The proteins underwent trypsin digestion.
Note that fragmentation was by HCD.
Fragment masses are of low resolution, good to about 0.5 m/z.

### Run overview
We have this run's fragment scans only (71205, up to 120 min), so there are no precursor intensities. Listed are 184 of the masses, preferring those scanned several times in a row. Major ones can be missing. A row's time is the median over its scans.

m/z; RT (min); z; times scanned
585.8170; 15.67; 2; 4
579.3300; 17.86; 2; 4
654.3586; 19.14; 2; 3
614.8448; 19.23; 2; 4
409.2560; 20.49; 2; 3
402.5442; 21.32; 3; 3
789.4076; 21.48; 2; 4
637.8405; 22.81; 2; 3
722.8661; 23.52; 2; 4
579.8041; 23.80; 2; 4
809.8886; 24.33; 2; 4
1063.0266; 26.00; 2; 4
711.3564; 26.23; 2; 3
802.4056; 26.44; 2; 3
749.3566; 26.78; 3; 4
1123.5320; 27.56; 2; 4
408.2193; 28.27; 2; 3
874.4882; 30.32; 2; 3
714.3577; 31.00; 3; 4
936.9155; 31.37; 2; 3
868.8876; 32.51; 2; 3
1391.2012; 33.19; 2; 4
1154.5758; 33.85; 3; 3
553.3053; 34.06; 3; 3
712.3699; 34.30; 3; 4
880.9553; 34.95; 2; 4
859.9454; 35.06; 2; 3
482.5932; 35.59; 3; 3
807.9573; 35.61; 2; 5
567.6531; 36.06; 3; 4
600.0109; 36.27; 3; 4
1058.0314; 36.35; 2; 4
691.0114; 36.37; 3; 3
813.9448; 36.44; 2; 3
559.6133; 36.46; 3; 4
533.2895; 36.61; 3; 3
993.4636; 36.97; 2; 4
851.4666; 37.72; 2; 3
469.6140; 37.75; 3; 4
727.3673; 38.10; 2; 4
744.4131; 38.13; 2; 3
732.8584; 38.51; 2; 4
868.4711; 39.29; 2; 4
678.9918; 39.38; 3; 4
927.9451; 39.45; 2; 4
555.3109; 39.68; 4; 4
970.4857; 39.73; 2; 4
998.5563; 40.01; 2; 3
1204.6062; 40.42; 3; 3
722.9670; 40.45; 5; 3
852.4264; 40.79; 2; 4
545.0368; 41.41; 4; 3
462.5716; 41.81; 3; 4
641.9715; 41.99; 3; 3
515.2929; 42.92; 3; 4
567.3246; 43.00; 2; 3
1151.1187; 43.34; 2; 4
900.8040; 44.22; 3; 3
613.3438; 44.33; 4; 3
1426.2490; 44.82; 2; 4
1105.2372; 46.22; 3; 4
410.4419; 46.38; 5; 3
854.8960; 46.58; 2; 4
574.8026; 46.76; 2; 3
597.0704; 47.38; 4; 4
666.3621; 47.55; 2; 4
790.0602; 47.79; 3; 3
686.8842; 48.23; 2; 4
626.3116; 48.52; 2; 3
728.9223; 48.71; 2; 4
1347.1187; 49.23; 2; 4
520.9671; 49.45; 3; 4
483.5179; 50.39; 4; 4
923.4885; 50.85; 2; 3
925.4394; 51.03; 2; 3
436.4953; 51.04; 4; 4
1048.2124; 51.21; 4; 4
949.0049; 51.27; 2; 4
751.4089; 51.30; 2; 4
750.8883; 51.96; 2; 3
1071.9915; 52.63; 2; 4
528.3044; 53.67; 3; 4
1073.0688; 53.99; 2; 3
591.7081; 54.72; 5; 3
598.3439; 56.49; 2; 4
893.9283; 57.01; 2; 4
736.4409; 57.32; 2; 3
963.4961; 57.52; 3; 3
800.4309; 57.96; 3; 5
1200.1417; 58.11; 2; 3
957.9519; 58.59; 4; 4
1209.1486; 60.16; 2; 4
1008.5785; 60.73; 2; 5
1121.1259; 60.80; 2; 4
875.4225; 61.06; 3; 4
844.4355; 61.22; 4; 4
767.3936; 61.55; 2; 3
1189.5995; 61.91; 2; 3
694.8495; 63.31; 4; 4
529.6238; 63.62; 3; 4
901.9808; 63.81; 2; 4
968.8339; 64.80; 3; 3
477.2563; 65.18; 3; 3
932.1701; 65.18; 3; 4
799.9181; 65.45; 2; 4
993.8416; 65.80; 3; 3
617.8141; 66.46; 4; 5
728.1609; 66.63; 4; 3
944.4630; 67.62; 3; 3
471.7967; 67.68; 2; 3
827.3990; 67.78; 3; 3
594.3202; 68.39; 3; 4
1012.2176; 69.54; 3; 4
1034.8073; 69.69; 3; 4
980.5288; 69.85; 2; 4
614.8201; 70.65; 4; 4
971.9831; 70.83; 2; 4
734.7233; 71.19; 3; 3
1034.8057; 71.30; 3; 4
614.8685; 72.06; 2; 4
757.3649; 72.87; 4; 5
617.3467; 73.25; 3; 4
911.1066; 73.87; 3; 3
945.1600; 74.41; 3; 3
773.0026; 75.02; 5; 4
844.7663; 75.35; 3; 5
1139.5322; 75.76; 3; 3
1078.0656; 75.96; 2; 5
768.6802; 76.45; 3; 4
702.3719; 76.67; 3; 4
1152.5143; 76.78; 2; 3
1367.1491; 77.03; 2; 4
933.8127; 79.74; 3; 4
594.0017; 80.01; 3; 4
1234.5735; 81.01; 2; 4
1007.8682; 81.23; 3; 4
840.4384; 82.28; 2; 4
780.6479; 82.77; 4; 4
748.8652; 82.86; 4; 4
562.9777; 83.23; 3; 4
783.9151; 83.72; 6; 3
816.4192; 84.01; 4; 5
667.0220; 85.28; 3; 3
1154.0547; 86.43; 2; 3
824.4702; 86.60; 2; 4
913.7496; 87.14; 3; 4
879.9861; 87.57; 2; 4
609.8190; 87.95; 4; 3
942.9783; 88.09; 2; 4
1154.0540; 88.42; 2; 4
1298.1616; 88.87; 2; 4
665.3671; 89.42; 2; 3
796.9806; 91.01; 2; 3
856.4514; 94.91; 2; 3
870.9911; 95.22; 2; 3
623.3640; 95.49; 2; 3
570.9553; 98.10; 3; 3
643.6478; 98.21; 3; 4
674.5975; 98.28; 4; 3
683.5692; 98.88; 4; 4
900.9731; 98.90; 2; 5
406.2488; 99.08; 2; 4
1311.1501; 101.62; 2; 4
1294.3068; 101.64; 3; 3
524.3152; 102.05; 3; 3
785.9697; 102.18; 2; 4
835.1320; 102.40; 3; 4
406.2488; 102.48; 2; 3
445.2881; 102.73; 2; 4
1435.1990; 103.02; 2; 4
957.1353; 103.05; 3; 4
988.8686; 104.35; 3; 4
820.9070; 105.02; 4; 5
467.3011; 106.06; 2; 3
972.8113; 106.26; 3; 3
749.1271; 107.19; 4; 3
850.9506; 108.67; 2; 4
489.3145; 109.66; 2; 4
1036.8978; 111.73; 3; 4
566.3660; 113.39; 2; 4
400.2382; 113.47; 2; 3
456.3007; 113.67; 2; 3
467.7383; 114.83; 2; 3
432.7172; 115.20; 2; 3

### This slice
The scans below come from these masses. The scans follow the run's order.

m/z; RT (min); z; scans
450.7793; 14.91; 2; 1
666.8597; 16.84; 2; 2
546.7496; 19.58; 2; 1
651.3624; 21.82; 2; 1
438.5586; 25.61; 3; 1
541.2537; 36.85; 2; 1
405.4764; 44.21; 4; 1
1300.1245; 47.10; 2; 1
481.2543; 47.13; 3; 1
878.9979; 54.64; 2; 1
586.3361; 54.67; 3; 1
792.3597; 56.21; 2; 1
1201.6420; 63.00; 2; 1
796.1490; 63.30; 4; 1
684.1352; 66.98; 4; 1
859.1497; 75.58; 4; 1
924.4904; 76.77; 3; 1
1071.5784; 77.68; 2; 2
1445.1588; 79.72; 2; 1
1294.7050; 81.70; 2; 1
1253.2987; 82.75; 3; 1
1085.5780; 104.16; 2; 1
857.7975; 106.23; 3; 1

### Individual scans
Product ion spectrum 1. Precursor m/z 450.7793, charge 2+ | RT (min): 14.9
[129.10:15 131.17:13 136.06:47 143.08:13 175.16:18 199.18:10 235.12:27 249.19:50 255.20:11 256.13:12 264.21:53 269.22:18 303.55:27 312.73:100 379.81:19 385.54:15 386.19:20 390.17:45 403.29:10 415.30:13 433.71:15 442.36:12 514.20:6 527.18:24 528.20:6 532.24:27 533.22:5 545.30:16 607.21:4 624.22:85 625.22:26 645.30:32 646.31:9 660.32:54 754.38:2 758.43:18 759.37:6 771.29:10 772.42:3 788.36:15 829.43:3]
Ion assignments: y3 403.29 | y4 532.24 | y5 645.30 | y6 758.43 | y6^2+ 379.81 | y7 829.43 | y7^2+ 415.30 | b2 143.08 | b3 256.13 | b7 754.38 | y1-18 129.10 | y3-17 386.19 | y4-18 514.20 | y4 iso1 533.22 | y5 iso1 646.31 | y6 iso1 759.37
Suggested sequence: AALIEKQK
Confidence: 99%

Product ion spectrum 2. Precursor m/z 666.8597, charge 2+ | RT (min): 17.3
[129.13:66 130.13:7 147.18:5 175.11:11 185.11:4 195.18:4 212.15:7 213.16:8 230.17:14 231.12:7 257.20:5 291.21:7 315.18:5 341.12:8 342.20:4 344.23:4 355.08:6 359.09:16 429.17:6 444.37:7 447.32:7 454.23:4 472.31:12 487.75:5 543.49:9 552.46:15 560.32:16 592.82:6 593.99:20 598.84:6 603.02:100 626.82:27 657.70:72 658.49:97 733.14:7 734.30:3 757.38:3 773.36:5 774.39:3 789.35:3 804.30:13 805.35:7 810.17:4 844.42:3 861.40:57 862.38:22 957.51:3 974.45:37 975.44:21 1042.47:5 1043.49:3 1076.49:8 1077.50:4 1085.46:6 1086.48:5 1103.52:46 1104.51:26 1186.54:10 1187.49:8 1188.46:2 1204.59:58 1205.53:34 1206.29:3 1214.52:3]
Ion assignments: y1 147.18 | y3 291.21 | y4 447.32 | y5 560.32 | y7 804.30 | y8 861.40 | y9 974.45 | y9^2+ 487.75 | y10 1103.52 | y10^2+ 552.46 | y11 1204.59 | y11^2+ 603.02 | b2 230.17 | b3 359.09 | b4 472.31 | b7 773.36 | b9 1042.47 | b11 1186.54 | y1-18 129.13 | y4-18 429.17 | y8-17 844.42 | y9-17 957.51 | y10-18 1085.46 | y10-18^2+ 543.49 | b2-18 212.15 | b2-17 213.16 | b3-18 341.12 | b4-18 454.23 | b11^2+ or y11-18^2+ 593.99 | precursor-18^2+ 657.70 | b7 iso1 774.39 | y7 iso1 805.35 | y8 iso1 862.38 | y9 iso1 975.44 | b9 iso1 1043.49 | y10 iso1 1104.51 | b11 iso1 1187.49 | y11 iso1 1205.53
Suggested sequence: KTELGDELRSGK
Confidence: 99%

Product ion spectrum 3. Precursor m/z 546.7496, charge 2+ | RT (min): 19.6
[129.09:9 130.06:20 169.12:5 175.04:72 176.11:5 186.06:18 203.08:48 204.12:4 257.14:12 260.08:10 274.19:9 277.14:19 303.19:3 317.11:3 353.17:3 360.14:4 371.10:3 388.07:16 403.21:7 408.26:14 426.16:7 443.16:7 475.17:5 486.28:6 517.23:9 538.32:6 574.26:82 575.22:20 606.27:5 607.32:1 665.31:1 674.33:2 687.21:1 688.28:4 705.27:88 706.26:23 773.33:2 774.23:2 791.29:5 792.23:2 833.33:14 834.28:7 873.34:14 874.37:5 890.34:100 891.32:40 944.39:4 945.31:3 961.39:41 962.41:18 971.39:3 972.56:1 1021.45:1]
Ion assignments: y2 274.19 | y3 403.21 | y4 517.23 | y5 574.26 | y6 705.27 | y6^2+ 353.17 | y7 833.33 | y8 890.34 | y9 961.39 | b2 203.08 | b3 260.08 | b4 388.07 | y2-17 257.14 | y6-18 687.21 | y6-17 688.28 | y7-18^2+ 408.26 | y8-17 873.34 | y9-17 944.39 | b2-17 186.06 | b4-17 371.10 | a2 175.04 | a4 360.14 | a8 791.29 | y5 iso1 575.22 | y6 iso1 706.26 | y7 iso1 834.28 | y8-17 iso1 874.37 | y8 iso1 891.32 | y9-17 iso1 945.31 | y9 iso1 962.41
Suggested sequence: MAGQMGNERV
Confidence: 99%

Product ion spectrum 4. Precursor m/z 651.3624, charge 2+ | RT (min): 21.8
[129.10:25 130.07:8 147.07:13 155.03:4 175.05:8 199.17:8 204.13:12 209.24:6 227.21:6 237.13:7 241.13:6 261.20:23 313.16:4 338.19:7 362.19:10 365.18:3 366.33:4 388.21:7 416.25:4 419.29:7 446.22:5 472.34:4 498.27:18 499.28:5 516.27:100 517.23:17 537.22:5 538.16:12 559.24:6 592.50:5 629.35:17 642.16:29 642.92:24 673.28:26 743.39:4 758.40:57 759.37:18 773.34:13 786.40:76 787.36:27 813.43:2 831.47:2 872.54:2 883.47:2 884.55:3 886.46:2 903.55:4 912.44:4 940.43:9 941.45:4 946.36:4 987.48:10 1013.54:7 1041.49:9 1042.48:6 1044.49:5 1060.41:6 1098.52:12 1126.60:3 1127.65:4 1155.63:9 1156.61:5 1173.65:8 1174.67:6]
Ion assignments: y1 147.07 | y2 204.13 | y3 261.20 | y4 362.19 | y5 419.29 | y6 516.27 | y7 629.35 | y8 743.39 | y11 1044.49 | b4 446.22 | b5 559.24 | b6 673.28 | b7 786.40 | b8 883.47 | b9 940.43 | b10 1041.49 | b11 1098.52 | b12 1155.63 | y1-18 129.10 | y6-18 498.27 | b2-17 241.13 | a7 758.40 | a10 1013.54 | a12 1127.65 | precursor-18^2+ 642.16 | y6 iso1 517.23 | b7 iso1 787.36 | b9 iso1 941.45 | b10 iso1 1042.48 | b12 iso1 1156.61
Suggested sequence: TRSTLNIPGTGGK
Confidence: 99%

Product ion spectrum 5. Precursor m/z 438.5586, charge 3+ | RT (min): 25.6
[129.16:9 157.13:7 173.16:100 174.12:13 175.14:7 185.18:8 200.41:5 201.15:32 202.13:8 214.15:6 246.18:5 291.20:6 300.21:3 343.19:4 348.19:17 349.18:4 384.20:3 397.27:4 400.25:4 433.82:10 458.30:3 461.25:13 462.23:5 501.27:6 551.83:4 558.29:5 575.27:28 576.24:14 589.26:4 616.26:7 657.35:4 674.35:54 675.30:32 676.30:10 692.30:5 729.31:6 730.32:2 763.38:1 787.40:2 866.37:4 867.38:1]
Ion assignments: y2 246.18 | y3 343.19 | y4 400.25 | y5 501.27 | y6 616.26 | y7 729.31 | y8 866.37 | y8^2+ 433.82 | b2 202.13 | y1-18 157.13 | b2-17 185.18 | y7 iso1 730.32 | y8 iso1 867.38
Suggested sequence: SNFVHIDTGPAR
Confidence: 90%

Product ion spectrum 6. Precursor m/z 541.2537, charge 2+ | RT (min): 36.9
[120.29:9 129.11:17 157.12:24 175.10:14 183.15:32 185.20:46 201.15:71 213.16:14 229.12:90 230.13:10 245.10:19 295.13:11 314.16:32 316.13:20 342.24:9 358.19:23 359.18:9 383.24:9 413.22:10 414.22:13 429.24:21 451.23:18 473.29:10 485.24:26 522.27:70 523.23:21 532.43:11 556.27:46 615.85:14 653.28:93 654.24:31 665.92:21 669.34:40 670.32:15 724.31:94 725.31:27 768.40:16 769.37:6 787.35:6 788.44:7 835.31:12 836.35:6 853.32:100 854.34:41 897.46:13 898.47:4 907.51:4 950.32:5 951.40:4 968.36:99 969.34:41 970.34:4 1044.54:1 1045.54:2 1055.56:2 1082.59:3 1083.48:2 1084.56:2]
Ion assignments: y2 295.13 | y3 451.23 | y4 522.27 | y5 653.28 | y6 724.31 | y7 853.32 | y8 968.36 | b2 229.12 | b3 358.19 | b4 429.24 | b7 787.35 | y7-18 835.31 | y8-18 950.32 | a2 201.15 | precursor-18^2+ 532.43 | y4 iso1 523.23 | y5 iso1 654.24 | y6 iso1 725.31 | y7 iso1 854.34 | y8 iso1 969.34
Suggested sequence: LDEAMARFE
Confidence: 99%

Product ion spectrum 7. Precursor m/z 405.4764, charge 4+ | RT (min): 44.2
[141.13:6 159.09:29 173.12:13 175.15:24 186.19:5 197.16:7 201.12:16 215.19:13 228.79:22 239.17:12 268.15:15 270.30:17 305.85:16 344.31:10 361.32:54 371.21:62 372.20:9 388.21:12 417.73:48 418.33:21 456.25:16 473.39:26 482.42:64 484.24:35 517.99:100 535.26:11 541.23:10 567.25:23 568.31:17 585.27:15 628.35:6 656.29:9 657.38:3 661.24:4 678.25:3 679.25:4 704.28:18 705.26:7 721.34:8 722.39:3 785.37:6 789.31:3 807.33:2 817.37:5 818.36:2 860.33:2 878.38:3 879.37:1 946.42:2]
Ion assignments: y1 175.15 | y3 388.21 | y4 535.26 | y4^2+ 268.15 | y5 721.34 | y5^2+ 361.32 | y6^2+ 417.73 | y7^2+ 482.42 | y8^2+ 517.99 | b3 371.21 | b3^2+ 186.19 | b4 484.24 | b5 585.27 | b6 656.29 | b7 785.37 | y5-17 704.28 | y6-17 817.37 | y7-18^2+ 473.39 | b2-17 239.17 | b5-18 567.25 | a4 456.25 | immonium W 159.09 | b3 iso1 372.20 | b6 iso1 657.38 | y5-17 iso1 705.26 | y5 iso1 722.39 | y6-17 iso1 818.36
Suggested sequence: VRDLTAEIWFGRR
Confidence: 99%

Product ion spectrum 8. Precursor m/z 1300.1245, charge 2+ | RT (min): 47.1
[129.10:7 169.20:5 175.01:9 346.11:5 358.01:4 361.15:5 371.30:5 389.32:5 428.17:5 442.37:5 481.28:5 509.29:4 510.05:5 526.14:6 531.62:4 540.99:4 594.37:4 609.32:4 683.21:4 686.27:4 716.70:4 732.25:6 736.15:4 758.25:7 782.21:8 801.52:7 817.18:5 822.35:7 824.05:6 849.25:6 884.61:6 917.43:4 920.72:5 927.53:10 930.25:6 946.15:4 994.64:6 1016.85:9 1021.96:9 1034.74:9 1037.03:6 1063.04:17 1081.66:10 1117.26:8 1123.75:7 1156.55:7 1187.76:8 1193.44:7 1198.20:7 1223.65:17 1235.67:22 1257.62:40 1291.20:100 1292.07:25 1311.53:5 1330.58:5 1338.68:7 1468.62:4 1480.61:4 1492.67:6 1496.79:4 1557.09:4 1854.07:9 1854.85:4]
Ion assignments: no ion series assigned
Suggested sequence: not identified

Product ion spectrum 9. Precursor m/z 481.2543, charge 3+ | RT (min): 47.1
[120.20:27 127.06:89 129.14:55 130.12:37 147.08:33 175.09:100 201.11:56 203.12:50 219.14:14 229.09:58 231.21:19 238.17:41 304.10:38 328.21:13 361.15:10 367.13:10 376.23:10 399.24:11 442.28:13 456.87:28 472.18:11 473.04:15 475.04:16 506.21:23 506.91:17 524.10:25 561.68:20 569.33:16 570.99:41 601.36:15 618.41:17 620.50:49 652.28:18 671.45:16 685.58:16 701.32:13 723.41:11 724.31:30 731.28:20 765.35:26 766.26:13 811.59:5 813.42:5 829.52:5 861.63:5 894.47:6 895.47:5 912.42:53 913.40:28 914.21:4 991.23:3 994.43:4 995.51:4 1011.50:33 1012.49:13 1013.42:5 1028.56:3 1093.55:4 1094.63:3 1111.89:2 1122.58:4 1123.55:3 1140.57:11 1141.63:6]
Ion assignments: y1 147.08 | y3 367.13 | y5 652.28 | y6 765.35 | y7 912.42 | y7^2+ 456.87 | y8 1011.50 | y9 1140.57 | y9^2+ 570.99 | y10^2+ 620.50 | b2 203.12 | y1-18 129.14 | y7-18 894.47 | y8-17 994.43 | y9-18 1122.58 | a2 175.09 | y8^2+ or y4-17 506.21 | y6 iso1 766.26 | y7 iso1 913.40 | y8 iso1 1012.49 | y9 iso1 1141.63
Suggested sequence: AMVEVFLERGYK
Confidence: 99%

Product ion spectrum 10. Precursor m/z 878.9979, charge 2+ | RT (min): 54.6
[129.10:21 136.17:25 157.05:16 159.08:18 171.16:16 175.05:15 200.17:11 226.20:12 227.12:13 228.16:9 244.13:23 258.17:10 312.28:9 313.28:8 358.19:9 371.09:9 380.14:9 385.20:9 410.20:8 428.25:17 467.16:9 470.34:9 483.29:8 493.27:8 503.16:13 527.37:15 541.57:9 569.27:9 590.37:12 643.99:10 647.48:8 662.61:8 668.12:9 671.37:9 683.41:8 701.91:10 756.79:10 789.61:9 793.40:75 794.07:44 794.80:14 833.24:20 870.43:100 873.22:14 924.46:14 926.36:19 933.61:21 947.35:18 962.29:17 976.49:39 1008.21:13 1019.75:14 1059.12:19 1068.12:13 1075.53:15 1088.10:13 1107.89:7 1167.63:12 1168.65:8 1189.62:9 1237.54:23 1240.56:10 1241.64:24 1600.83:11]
Ion assignments: y1 175.05 | y5 503.16 | y6 590.37 | y8 833.24 | y9 962.29 | y10 1075.53 | y15 1600.83 | b4 470.34 | b5 569.27 | b8 924.46 | b10 1167.63 | y1-18 157.05 | y2-18 244.13 | y3-17 358.19 | y4-18 428.25 | b11-17 1237.54 | b12-18^2+ 647.48 | a1 129.10 | b10 iso1 1168.65
Suggested sequence: RILSVLLENESGALSR
Confidence: 99%

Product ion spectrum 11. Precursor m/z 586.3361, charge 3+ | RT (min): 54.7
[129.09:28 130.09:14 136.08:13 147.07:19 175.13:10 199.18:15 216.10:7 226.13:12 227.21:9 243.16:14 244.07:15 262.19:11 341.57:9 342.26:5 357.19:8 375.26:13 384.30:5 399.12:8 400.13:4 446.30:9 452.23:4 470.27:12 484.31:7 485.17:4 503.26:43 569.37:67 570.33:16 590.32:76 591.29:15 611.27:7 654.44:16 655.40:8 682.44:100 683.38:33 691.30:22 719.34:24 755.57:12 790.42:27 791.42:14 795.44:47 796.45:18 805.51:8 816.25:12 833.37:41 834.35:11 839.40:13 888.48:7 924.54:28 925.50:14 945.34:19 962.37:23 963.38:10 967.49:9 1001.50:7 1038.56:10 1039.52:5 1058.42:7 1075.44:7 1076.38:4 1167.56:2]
The same neutral mass as scan 10, in a different charge state and at about the same time. The peaks in common include scan 10's b8, b10, y1, y5, y6, y8, y9 and y10.
Ion assignments: y1 175.13 | y2 262.19 | y3 375.26 | y4 446.30 | y5 503.26 | y6 590.32 | y7 719.34 | y8 833.37 | y9 962.37 | y10 1075.44 | b2^2+ 136.08 | b4 470.27 | b5 569.37 | b6 682.44 | b7 795.44 | b8 924.54 | b9 1038.56 | b10 1167.56 | y2-18 244.07 | y3-18 357.19 | y10-17 1058.42 | b4-18 452.23 | a1 129.09 | a6 654.44 | b5 iso1 570.33 | y6 iso1 591.29 | b6 iso1 683.38 | b7 iso1 796.45 | y8 iso1 834.35 | b8 iso1 925.50 | y9 iso1 963.38 | b9 iso1 1039.52 | y10 iso1 1076.38
Suggested sequence: RILSVLLENESGALSR
Confidence: 99%

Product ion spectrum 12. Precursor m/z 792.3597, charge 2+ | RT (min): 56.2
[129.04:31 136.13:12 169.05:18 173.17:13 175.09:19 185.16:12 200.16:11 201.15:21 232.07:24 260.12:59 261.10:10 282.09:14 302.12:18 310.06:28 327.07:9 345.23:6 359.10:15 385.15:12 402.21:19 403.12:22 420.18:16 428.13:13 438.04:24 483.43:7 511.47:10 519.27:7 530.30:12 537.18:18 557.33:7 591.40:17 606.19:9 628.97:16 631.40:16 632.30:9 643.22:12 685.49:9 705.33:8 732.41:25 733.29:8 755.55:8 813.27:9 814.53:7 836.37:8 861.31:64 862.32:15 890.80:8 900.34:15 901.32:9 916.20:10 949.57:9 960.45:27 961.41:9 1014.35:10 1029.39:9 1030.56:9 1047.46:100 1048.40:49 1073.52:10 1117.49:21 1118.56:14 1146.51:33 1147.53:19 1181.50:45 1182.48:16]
Ion assignments: y4 537.18 | y6 813.27 | y7 900.34 | y10 1181.50 | y10^2+ 591.40 | b3 302.12 | b4 403.12 | b10 1047.46 | y1-18 129.04 | y2-18 260.12 | y4-18 519.27 | b4-18 385.15 | b10-18 1029.39 | a2 175.09 | y7 iso1 901.32 | b10 iso1 1048.40 | y10 iso1 1182.48
Suggested sequence: SDVTPALSEM(ox)MQMK
Confidence: 85%

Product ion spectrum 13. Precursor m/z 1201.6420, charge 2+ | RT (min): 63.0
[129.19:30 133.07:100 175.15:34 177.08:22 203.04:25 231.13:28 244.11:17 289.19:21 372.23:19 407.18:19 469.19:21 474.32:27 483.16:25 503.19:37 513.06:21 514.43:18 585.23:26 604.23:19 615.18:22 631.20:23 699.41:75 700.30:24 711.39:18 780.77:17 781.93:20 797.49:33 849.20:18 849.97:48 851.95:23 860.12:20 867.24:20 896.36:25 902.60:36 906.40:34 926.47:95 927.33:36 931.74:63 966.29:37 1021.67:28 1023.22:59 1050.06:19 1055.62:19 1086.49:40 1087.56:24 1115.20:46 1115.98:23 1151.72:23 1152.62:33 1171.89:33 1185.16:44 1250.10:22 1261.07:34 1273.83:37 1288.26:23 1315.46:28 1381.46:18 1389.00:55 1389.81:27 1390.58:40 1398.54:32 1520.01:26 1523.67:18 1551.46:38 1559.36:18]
Ion assignments: no ion series assigned
Suggested sequence: unidentified

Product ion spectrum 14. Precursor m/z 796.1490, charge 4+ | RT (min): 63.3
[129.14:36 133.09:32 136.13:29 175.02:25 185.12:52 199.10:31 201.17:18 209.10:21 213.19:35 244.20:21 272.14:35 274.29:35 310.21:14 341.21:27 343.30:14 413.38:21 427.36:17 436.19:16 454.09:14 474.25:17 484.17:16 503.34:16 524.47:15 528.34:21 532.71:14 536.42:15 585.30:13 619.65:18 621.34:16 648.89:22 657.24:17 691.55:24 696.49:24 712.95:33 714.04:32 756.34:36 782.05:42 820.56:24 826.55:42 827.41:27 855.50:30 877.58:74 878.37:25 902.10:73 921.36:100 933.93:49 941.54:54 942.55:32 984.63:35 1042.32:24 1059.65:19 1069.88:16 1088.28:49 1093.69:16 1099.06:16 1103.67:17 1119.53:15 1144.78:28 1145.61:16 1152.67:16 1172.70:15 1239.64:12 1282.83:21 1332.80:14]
Ion assignments: y1 175.02 | y2 274.29 | y6 696.49 | y13^2+ 712.95 | y16^2+ 877.58 | y17^2+ 933.93 | b4 484.17 | b8^2+ 436.19 | b15-18^2+ 820.56 | y18^2+ or b9 984.63 | y19^2+ or b20-18^2+ 1042.32
Suggested sequence: KFAHSN(deam)GQLNDTLTEVADGTLRDLGHDVR picked at isotope +1
Confidence: 40%
Also possible: KFAHSNGQLNDTLTEVADGTLRDLGHDVR picked at isotope +2, 35%; KFAHSNGQLN(deam)DTLTEVADGTLRDLGHDVR picked at isotope +1, 10%
The extra dalton could be deamidation or an isotope peak.

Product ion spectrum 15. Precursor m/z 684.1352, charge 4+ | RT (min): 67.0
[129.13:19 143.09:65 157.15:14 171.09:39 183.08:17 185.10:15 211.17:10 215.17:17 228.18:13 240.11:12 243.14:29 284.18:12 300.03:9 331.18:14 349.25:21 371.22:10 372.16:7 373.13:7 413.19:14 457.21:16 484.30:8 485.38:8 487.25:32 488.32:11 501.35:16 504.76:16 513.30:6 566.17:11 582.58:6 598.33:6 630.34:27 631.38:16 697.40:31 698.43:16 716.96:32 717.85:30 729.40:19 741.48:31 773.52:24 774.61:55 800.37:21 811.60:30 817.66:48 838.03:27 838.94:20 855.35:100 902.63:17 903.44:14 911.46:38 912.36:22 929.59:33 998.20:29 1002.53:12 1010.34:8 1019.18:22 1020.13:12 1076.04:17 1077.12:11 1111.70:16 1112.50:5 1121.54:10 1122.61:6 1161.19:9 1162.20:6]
Ion assignments: y4 487.25 | y6 697.40 | y6^2+ 349.25 | y17^2+ 929.59 | y18^2+ 998.20 | y20^2+ 1076.04 | y21^2+ 1111.70 | y21^3+ 741.48 | y22^2+ 1161.19 | y22^3+ 774.61 | y23^3+ 817.66 | y24^3+ 855.35 | b2 171.09 | b3 284.18 | b4 413.19 | b18^2+ 911.46 | b20^2+ 1019.18 | b18-18^2+ 902.63 | a2 143.09 | a5 484.30 | y4 iso1 488.32 | y6 iso1 698.43
Suggested sequence: AVLEVAGVHNVLAK(ac)AYGSTNPINVVR
Confidence: 35%

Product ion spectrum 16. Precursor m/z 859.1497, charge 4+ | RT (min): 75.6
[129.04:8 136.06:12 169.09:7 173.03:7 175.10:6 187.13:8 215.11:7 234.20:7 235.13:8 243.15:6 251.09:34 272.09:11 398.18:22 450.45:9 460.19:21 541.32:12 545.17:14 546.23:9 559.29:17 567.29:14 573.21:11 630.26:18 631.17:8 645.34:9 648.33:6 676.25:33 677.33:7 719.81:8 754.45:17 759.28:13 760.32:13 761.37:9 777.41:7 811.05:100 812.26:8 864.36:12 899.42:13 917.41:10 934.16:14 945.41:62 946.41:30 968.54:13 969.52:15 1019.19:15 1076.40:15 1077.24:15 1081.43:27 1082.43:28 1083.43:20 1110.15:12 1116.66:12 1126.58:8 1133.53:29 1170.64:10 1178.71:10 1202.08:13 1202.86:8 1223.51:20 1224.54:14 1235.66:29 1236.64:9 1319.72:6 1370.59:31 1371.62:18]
Ion assignments: y1 175.10 | y2 272.09 | y3^2+ 187.13 | y4 460.19 | y5 559.29 | y6 630.26 | y7 777.41 | y8 864.36 | y21^2+ 1202.08 | b5 645.34 | b6 759.28 | b8 917.41 | b10^2+ 573.21 | b21^2+ 1235.66 | y5-18 541.32 | y9-18 945.41 | y12-18 1370.59 | b8-18 899.42 | b23-18^2+ 1319.72 | a1 129.04 | immonium Y 136.06 | y6 iso1 631.17 | y9-18 iso1 946.41 | y12-18 iso1 1371.62
Suggested sequence: RYPEVNASIDGDDVVYHNYFDVSM(ox)AVSTPR picked at isotope +1
Confidence: 80%
Also possible: RYPEVNASIDGDDVVYHN(deam)YFDVSM(ox)AVSTPR, 5%
The extra dalton could be deamidation or an isotope peak.

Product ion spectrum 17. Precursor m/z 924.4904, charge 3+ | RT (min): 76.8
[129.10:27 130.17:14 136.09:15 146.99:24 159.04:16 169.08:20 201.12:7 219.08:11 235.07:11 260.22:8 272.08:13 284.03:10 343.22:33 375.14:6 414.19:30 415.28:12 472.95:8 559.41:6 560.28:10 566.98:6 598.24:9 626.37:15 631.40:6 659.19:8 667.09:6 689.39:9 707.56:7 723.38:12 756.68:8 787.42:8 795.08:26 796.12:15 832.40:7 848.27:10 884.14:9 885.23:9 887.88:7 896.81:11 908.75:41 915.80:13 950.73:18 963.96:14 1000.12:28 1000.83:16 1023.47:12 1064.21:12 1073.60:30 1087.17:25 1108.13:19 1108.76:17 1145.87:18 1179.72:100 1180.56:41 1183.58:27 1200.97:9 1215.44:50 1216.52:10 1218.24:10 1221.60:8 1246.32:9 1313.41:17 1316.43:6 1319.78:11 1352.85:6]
Ion assignments: y1 146.99 | y3 343.22 | y4 414.19 | y6 626.37 | y15^2+ 795.08 | y17^2+ 887.88 | y19^2+ 1000.83 | b2 219.08 | b3 375.14 | b11 1183.58 | b18^2+ 950.73 | b19^2+ 1000.12 | b19^3+ 667.09 | b20^2+ 1073.60 | b22^2+ 1179.72 | b23^2+ 1215.44 | b25^2+ 1313.41 | y1-18 129.10 | b2-18 201.12
Suggested sequence: AFRELPGLIADGRDMGTVVFPDAPVK
Confidence: 99%

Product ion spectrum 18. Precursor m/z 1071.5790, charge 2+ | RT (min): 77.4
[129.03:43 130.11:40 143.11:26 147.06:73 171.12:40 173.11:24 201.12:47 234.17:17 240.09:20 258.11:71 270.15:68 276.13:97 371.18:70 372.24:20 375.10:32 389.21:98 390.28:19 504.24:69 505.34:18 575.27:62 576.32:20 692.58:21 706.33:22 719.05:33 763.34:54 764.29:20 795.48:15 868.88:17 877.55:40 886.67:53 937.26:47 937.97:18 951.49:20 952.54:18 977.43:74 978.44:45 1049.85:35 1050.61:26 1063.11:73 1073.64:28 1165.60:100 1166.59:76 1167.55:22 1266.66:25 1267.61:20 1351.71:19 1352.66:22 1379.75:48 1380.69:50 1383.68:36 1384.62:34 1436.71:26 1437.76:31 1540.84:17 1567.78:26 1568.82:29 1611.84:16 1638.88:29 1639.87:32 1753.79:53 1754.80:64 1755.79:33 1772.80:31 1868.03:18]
Ion assignments: y1 147.06 | y2 276.13 | y3 389.21 | y4 504.24 | y5 575.27 | y6 706.33 | y7 763.34 | y9 977.43 | y16^2+ 886.67 | y17^2+ 937.26 | b2 171.12 | b3 270.15 | b4 371.18 | b9 951.49 | b10 1050.61 | b11 1165.60 | b12 1266.66 | b13 1379.75 | b14 1436.71 | b14^2+ 719.05 | b15 1567.78 | b16 1638.88 | b17 1753.79 | y1-18 129.03 | y2-18 258.11 | a2 143.11 | a13 1351.71 | b17^2+ or y16-18^2+ 877.55 | b4 iso1 372.24 | y3 iso1 390.28 | y4 iso1 505.34 | y5 iso1 576.32 | y7 iso1 764.29 | y9 iso1 978.44 | b11 iso1 1166.59 | b12 iso1 1267.61 | b13 iso1 1380.69 | b15 iso1 1568.82 | b16 iso1 1639.87
Suggested sequence: GLVTPVLRDVDTLGMADIEK
Confidence: 99%

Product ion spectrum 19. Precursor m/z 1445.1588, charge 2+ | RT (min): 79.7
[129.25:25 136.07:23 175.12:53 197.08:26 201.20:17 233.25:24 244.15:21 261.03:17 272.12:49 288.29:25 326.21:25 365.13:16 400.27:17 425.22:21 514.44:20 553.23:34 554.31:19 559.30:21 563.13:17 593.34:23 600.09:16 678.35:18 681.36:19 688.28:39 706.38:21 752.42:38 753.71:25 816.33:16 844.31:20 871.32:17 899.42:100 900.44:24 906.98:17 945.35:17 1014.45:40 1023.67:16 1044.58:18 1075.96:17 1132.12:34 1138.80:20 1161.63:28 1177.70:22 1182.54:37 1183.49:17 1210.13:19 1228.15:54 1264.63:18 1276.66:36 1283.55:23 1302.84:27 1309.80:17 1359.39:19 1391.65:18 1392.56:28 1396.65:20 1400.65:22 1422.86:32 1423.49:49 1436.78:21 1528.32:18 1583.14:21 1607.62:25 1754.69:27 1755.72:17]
Ion assignments: y1 175.12 | y2 288.29 | y3 425.22 | y4 553.23 | y5 681.36 | y6 752.42 | y7 899.42 | y8 1014.45 | y9 1161.63 | y10 1276.66 | y11 1391.65 | y13 1607.62 | y14 1754.69 | y20^2+ 1177.70 | y21^2+ 1228.15 | y22^2+ 1309.80 | y23^2+ 1359.39 | b3 272.12 | b6 593.34 | b7 706.38 | b7-18 688.28 | b8-18 816.33 | b12-18 1264.63 | a3 244.15 | a7 678.35 | immonium Y 136.07 | y7 iso1 900.44 | y14 iso1 1755.72
Suggested sequence: GDVYTGLQAETFSEDDFDFAQQHLR
Confidence: 99%

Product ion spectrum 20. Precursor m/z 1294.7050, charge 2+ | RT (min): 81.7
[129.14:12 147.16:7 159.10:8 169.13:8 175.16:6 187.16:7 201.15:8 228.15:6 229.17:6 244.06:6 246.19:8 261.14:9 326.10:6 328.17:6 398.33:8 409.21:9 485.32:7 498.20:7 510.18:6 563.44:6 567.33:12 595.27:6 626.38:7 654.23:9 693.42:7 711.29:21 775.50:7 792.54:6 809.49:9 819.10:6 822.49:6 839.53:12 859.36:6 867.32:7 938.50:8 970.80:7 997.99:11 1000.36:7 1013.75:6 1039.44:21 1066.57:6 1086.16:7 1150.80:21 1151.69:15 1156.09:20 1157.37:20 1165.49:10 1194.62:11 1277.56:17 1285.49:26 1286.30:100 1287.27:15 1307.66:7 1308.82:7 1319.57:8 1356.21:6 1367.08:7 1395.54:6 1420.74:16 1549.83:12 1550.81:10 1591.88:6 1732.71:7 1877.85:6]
Ion assignments: y1 147.16 | y2 246.19 | y3 409.21 | y4 510.18 | y5 567.33 | y6 654.23 | y7 711.29 | y8 839.53 | y10 1039.44 | b7 809.49 | b8 938.50 | b9 1066.57 | b10 1194.62 | b11 1307.66 | b12 1420.74 | b13 1549.83 | b13^2+ 775.50 | b14^2+ 819.10 | y1-18 129.14 | y2-18 228.15 | y8-17 822.49 | b7-17 792.54 | precursor-18^2+ 1285.49 | b13 iso1 1550.81
Suggested sequence: QALRQLVEQQILESIQGSGTYVK
Confidence: 99%

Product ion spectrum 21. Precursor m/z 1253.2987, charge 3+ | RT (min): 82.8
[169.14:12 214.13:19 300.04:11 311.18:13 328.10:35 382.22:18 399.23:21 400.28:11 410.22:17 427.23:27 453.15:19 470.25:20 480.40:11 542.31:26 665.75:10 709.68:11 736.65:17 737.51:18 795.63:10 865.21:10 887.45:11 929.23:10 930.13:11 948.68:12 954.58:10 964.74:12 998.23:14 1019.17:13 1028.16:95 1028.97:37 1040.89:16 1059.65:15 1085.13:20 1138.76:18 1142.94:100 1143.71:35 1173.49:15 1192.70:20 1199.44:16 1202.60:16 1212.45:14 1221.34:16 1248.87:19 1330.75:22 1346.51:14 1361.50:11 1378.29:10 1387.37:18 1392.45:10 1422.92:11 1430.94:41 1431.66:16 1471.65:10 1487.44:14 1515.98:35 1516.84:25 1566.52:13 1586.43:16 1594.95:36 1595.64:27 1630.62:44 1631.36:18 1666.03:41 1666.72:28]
Ion assignments: y9^2+ 542.31 | y15^2+ 930.13 | y17^2+ 1028.16 | y21^2+ 1248.87 | y22^3+ 887.45 | y23^2+ 1387.37 | y24^2+ 1430.94 | y25^2+ 1487.44 | y26^2+ 1515.98 | y27^2+ 1566.52 | y28^2+ 1594.95 | y29^2+ 1630.62 | y30^2+ 1666.03 | b3 214.13 | b4 328.10 | b5 427.23 | b17^2+ 795.63 | b23^2+ 1142.94 | y17-18^2+ 1019.17 | b4-17 311.18 | b5-17 410.22 | b6-18 480.40 | a6 470.25 | b29^2+ or b16-17 1471.65
Suggested sequence: GGVNVAAGTGISNYINTIPVEEQPEYPGNLELERR picked at isotope +1
Confidence: 40%
Also possible: GGVNVAAGTGISNYIN(deam)TIPVEEQPEYPGNLELERR, 20%; GGVNVAAGTGISNYINTIPVEEQ(deam)PEYPGNLELERR, 10%

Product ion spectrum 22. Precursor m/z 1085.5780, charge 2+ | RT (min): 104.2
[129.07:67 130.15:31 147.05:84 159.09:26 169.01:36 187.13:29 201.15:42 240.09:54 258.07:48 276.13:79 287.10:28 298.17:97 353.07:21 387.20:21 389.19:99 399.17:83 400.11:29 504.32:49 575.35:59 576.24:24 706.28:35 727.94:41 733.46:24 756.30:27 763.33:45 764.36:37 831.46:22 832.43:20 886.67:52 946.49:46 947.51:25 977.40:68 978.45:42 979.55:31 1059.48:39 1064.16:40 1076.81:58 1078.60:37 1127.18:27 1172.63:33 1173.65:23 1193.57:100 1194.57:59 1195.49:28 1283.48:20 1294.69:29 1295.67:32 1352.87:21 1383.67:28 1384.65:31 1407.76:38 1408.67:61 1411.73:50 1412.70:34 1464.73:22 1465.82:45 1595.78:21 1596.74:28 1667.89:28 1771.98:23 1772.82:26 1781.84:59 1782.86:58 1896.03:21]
Against scan 18, this peptide measures about 28.00 Da heavier. Recurring here: that scan's y2, y3, y4, y5, y6, y7, y9 and y16^2+. Moved by the same mass: that scan's b3 to 298.17, b4 to 399.17, b10 to 1078.60, b11 to 1193.57, b12 to 1294.69.
Ion assignments: y1 147.05 | y2 276.13 | y3 389.19 | y4 504.32 | y5 575.35 | y6 706.28 | y7 763.33 | y9 977.40 | y16 1771.98 | y16^2+ 886.67 | b3 298.17 | b4 399.17 | b10 1078.60 | b11 1193.57 | b12 1294.69 | b13 1407.76 | b14 1464.73 | b15 1595.78 | b17 1781.84 | y1-18 129.07 | precursor-18^2+ 1076.81 | b4 iso1 400.11 | y5 iso1 576.24 | y9 iso1 978.45 | b11 iso1 1194.57 | y16 iso1 1772.82 | b17 iso1 1782.86
Suggested sequence: (fo)-GLVTPVLRDVDTLGMADIEK
Confidence: 70%

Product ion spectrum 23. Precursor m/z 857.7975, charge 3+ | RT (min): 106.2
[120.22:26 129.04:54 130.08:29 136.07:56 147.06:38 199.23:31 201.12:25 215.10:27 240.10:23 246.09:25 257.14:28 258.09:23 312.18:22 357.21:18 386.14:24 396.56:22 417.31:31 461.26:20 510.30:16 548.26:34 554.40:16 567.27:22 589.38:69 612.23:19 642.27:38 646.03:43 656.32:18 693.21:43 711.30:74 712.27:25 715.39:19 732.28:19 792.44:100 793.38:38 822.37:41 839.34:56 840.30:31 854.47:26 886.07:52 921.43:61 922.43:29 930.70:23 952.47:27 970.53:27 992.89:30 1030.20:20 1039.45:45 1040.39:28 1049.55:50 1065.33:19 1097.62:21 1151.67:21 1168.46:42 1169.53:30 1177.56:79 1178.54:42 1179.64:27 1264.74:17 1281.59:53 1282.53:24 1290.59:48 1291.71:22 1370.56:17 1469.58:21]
Compared with scan 20, the neutral mass is about 17.02 Da lighter. Recurring here: scan 20's y1, y2, y4, y5, y7, y8 and y10. Moved by the same mass: that scan's b7 to 792.44, b8 to 921.43, b9 to 1049.55, b10 to 1177.56, b11 to 1290.59.
Ion assignments: y1 147.06 | y2 246.09 | y4 510.30 | y5 567.27 | y7 711.30 | y8 839.34 | y9 952.47 | y10 1039.45 | y11 1168.46 | y12 1281.59 | b7 792.44 | b7^2+ 396.56 | b8 921.43 | b8^2+ 461.26 | b9 1049.55 | b10 1177.56 | b10^2+ 589.38 | b11 1290.59 | b11^2+ 646.03 | y1-18 129.04 | y8-17 822.37 | immonium Y 136.07 | y7 iso1 712.27 | b7 iso1 793.38 | y8 iso1 840.30 | b8 iso1 922.43 | y10 iso1 1040.39 | y11 iso1 1169.53 | b10 iso1 1178.54 | y12 iso1 1282.53 | b11 iso1 1291.71
Suggested sequence: (pyro)-QALRQLVEQQILESIQGSGTYVK
Confidence: 99%

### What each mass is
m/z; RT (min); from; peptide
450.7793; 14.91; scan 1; AALIEKQK
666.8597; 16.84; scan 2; KTELGDELRSGK
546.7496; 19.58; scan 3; MAGQMGNERV
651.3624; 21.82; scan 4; TRSTLNIPGTGGK
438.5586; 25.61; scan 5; SNFVHIDTGPAR
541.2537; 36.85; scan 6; LDEAMARFE
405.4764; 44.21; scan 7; VRDLTAEIWFGRR
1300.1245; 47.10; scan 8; no label
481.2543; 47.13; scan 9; AMVEVFLERGYK
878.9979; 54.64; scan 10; RILSVLLENESGALSR
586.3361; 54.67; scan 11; RILSVLLENESGALSR
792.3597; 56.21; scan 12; SDVTPALSEM(ox)MQMK
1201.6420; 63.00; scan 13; no label
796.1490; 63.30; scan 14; KFAHSN(deam)GQLNDTLTEVADGTLRDLGHDVR picked at isotope +1 (uncertain)
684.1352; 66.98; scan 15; AVLEVAGVHNVLAK(ac)AYGSTNPINVVR (only a guess)
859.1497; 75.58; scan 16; RYPEVNASIDGDDVVYHNYFDVSM(ox)AVSTPR picked at isotope +1 (uncertain)
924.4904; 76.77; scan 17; AFRELPGLIADGRDMGTVVFPDAPVK
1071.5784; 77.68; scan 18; GLVTPVLRDVDTLGMADIEK
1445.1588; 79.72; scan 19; GDVYTGLQAETFSEDDFDFAQQHLR
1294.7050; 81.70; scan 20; QALRQLVEQQILESIQGSGTYVK
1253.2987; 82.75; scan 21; GGVNVAAGTGISNYINTIPVEEQPEYPGNLELERR picked at isotope +1 (only a guess)
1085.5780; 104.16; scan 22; (fo)-GLVTPVLRDVDTLGMADIEK (uncertain)
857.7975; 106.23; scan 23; (pyro)-QALRQLVEQQILESIQGSGTYVK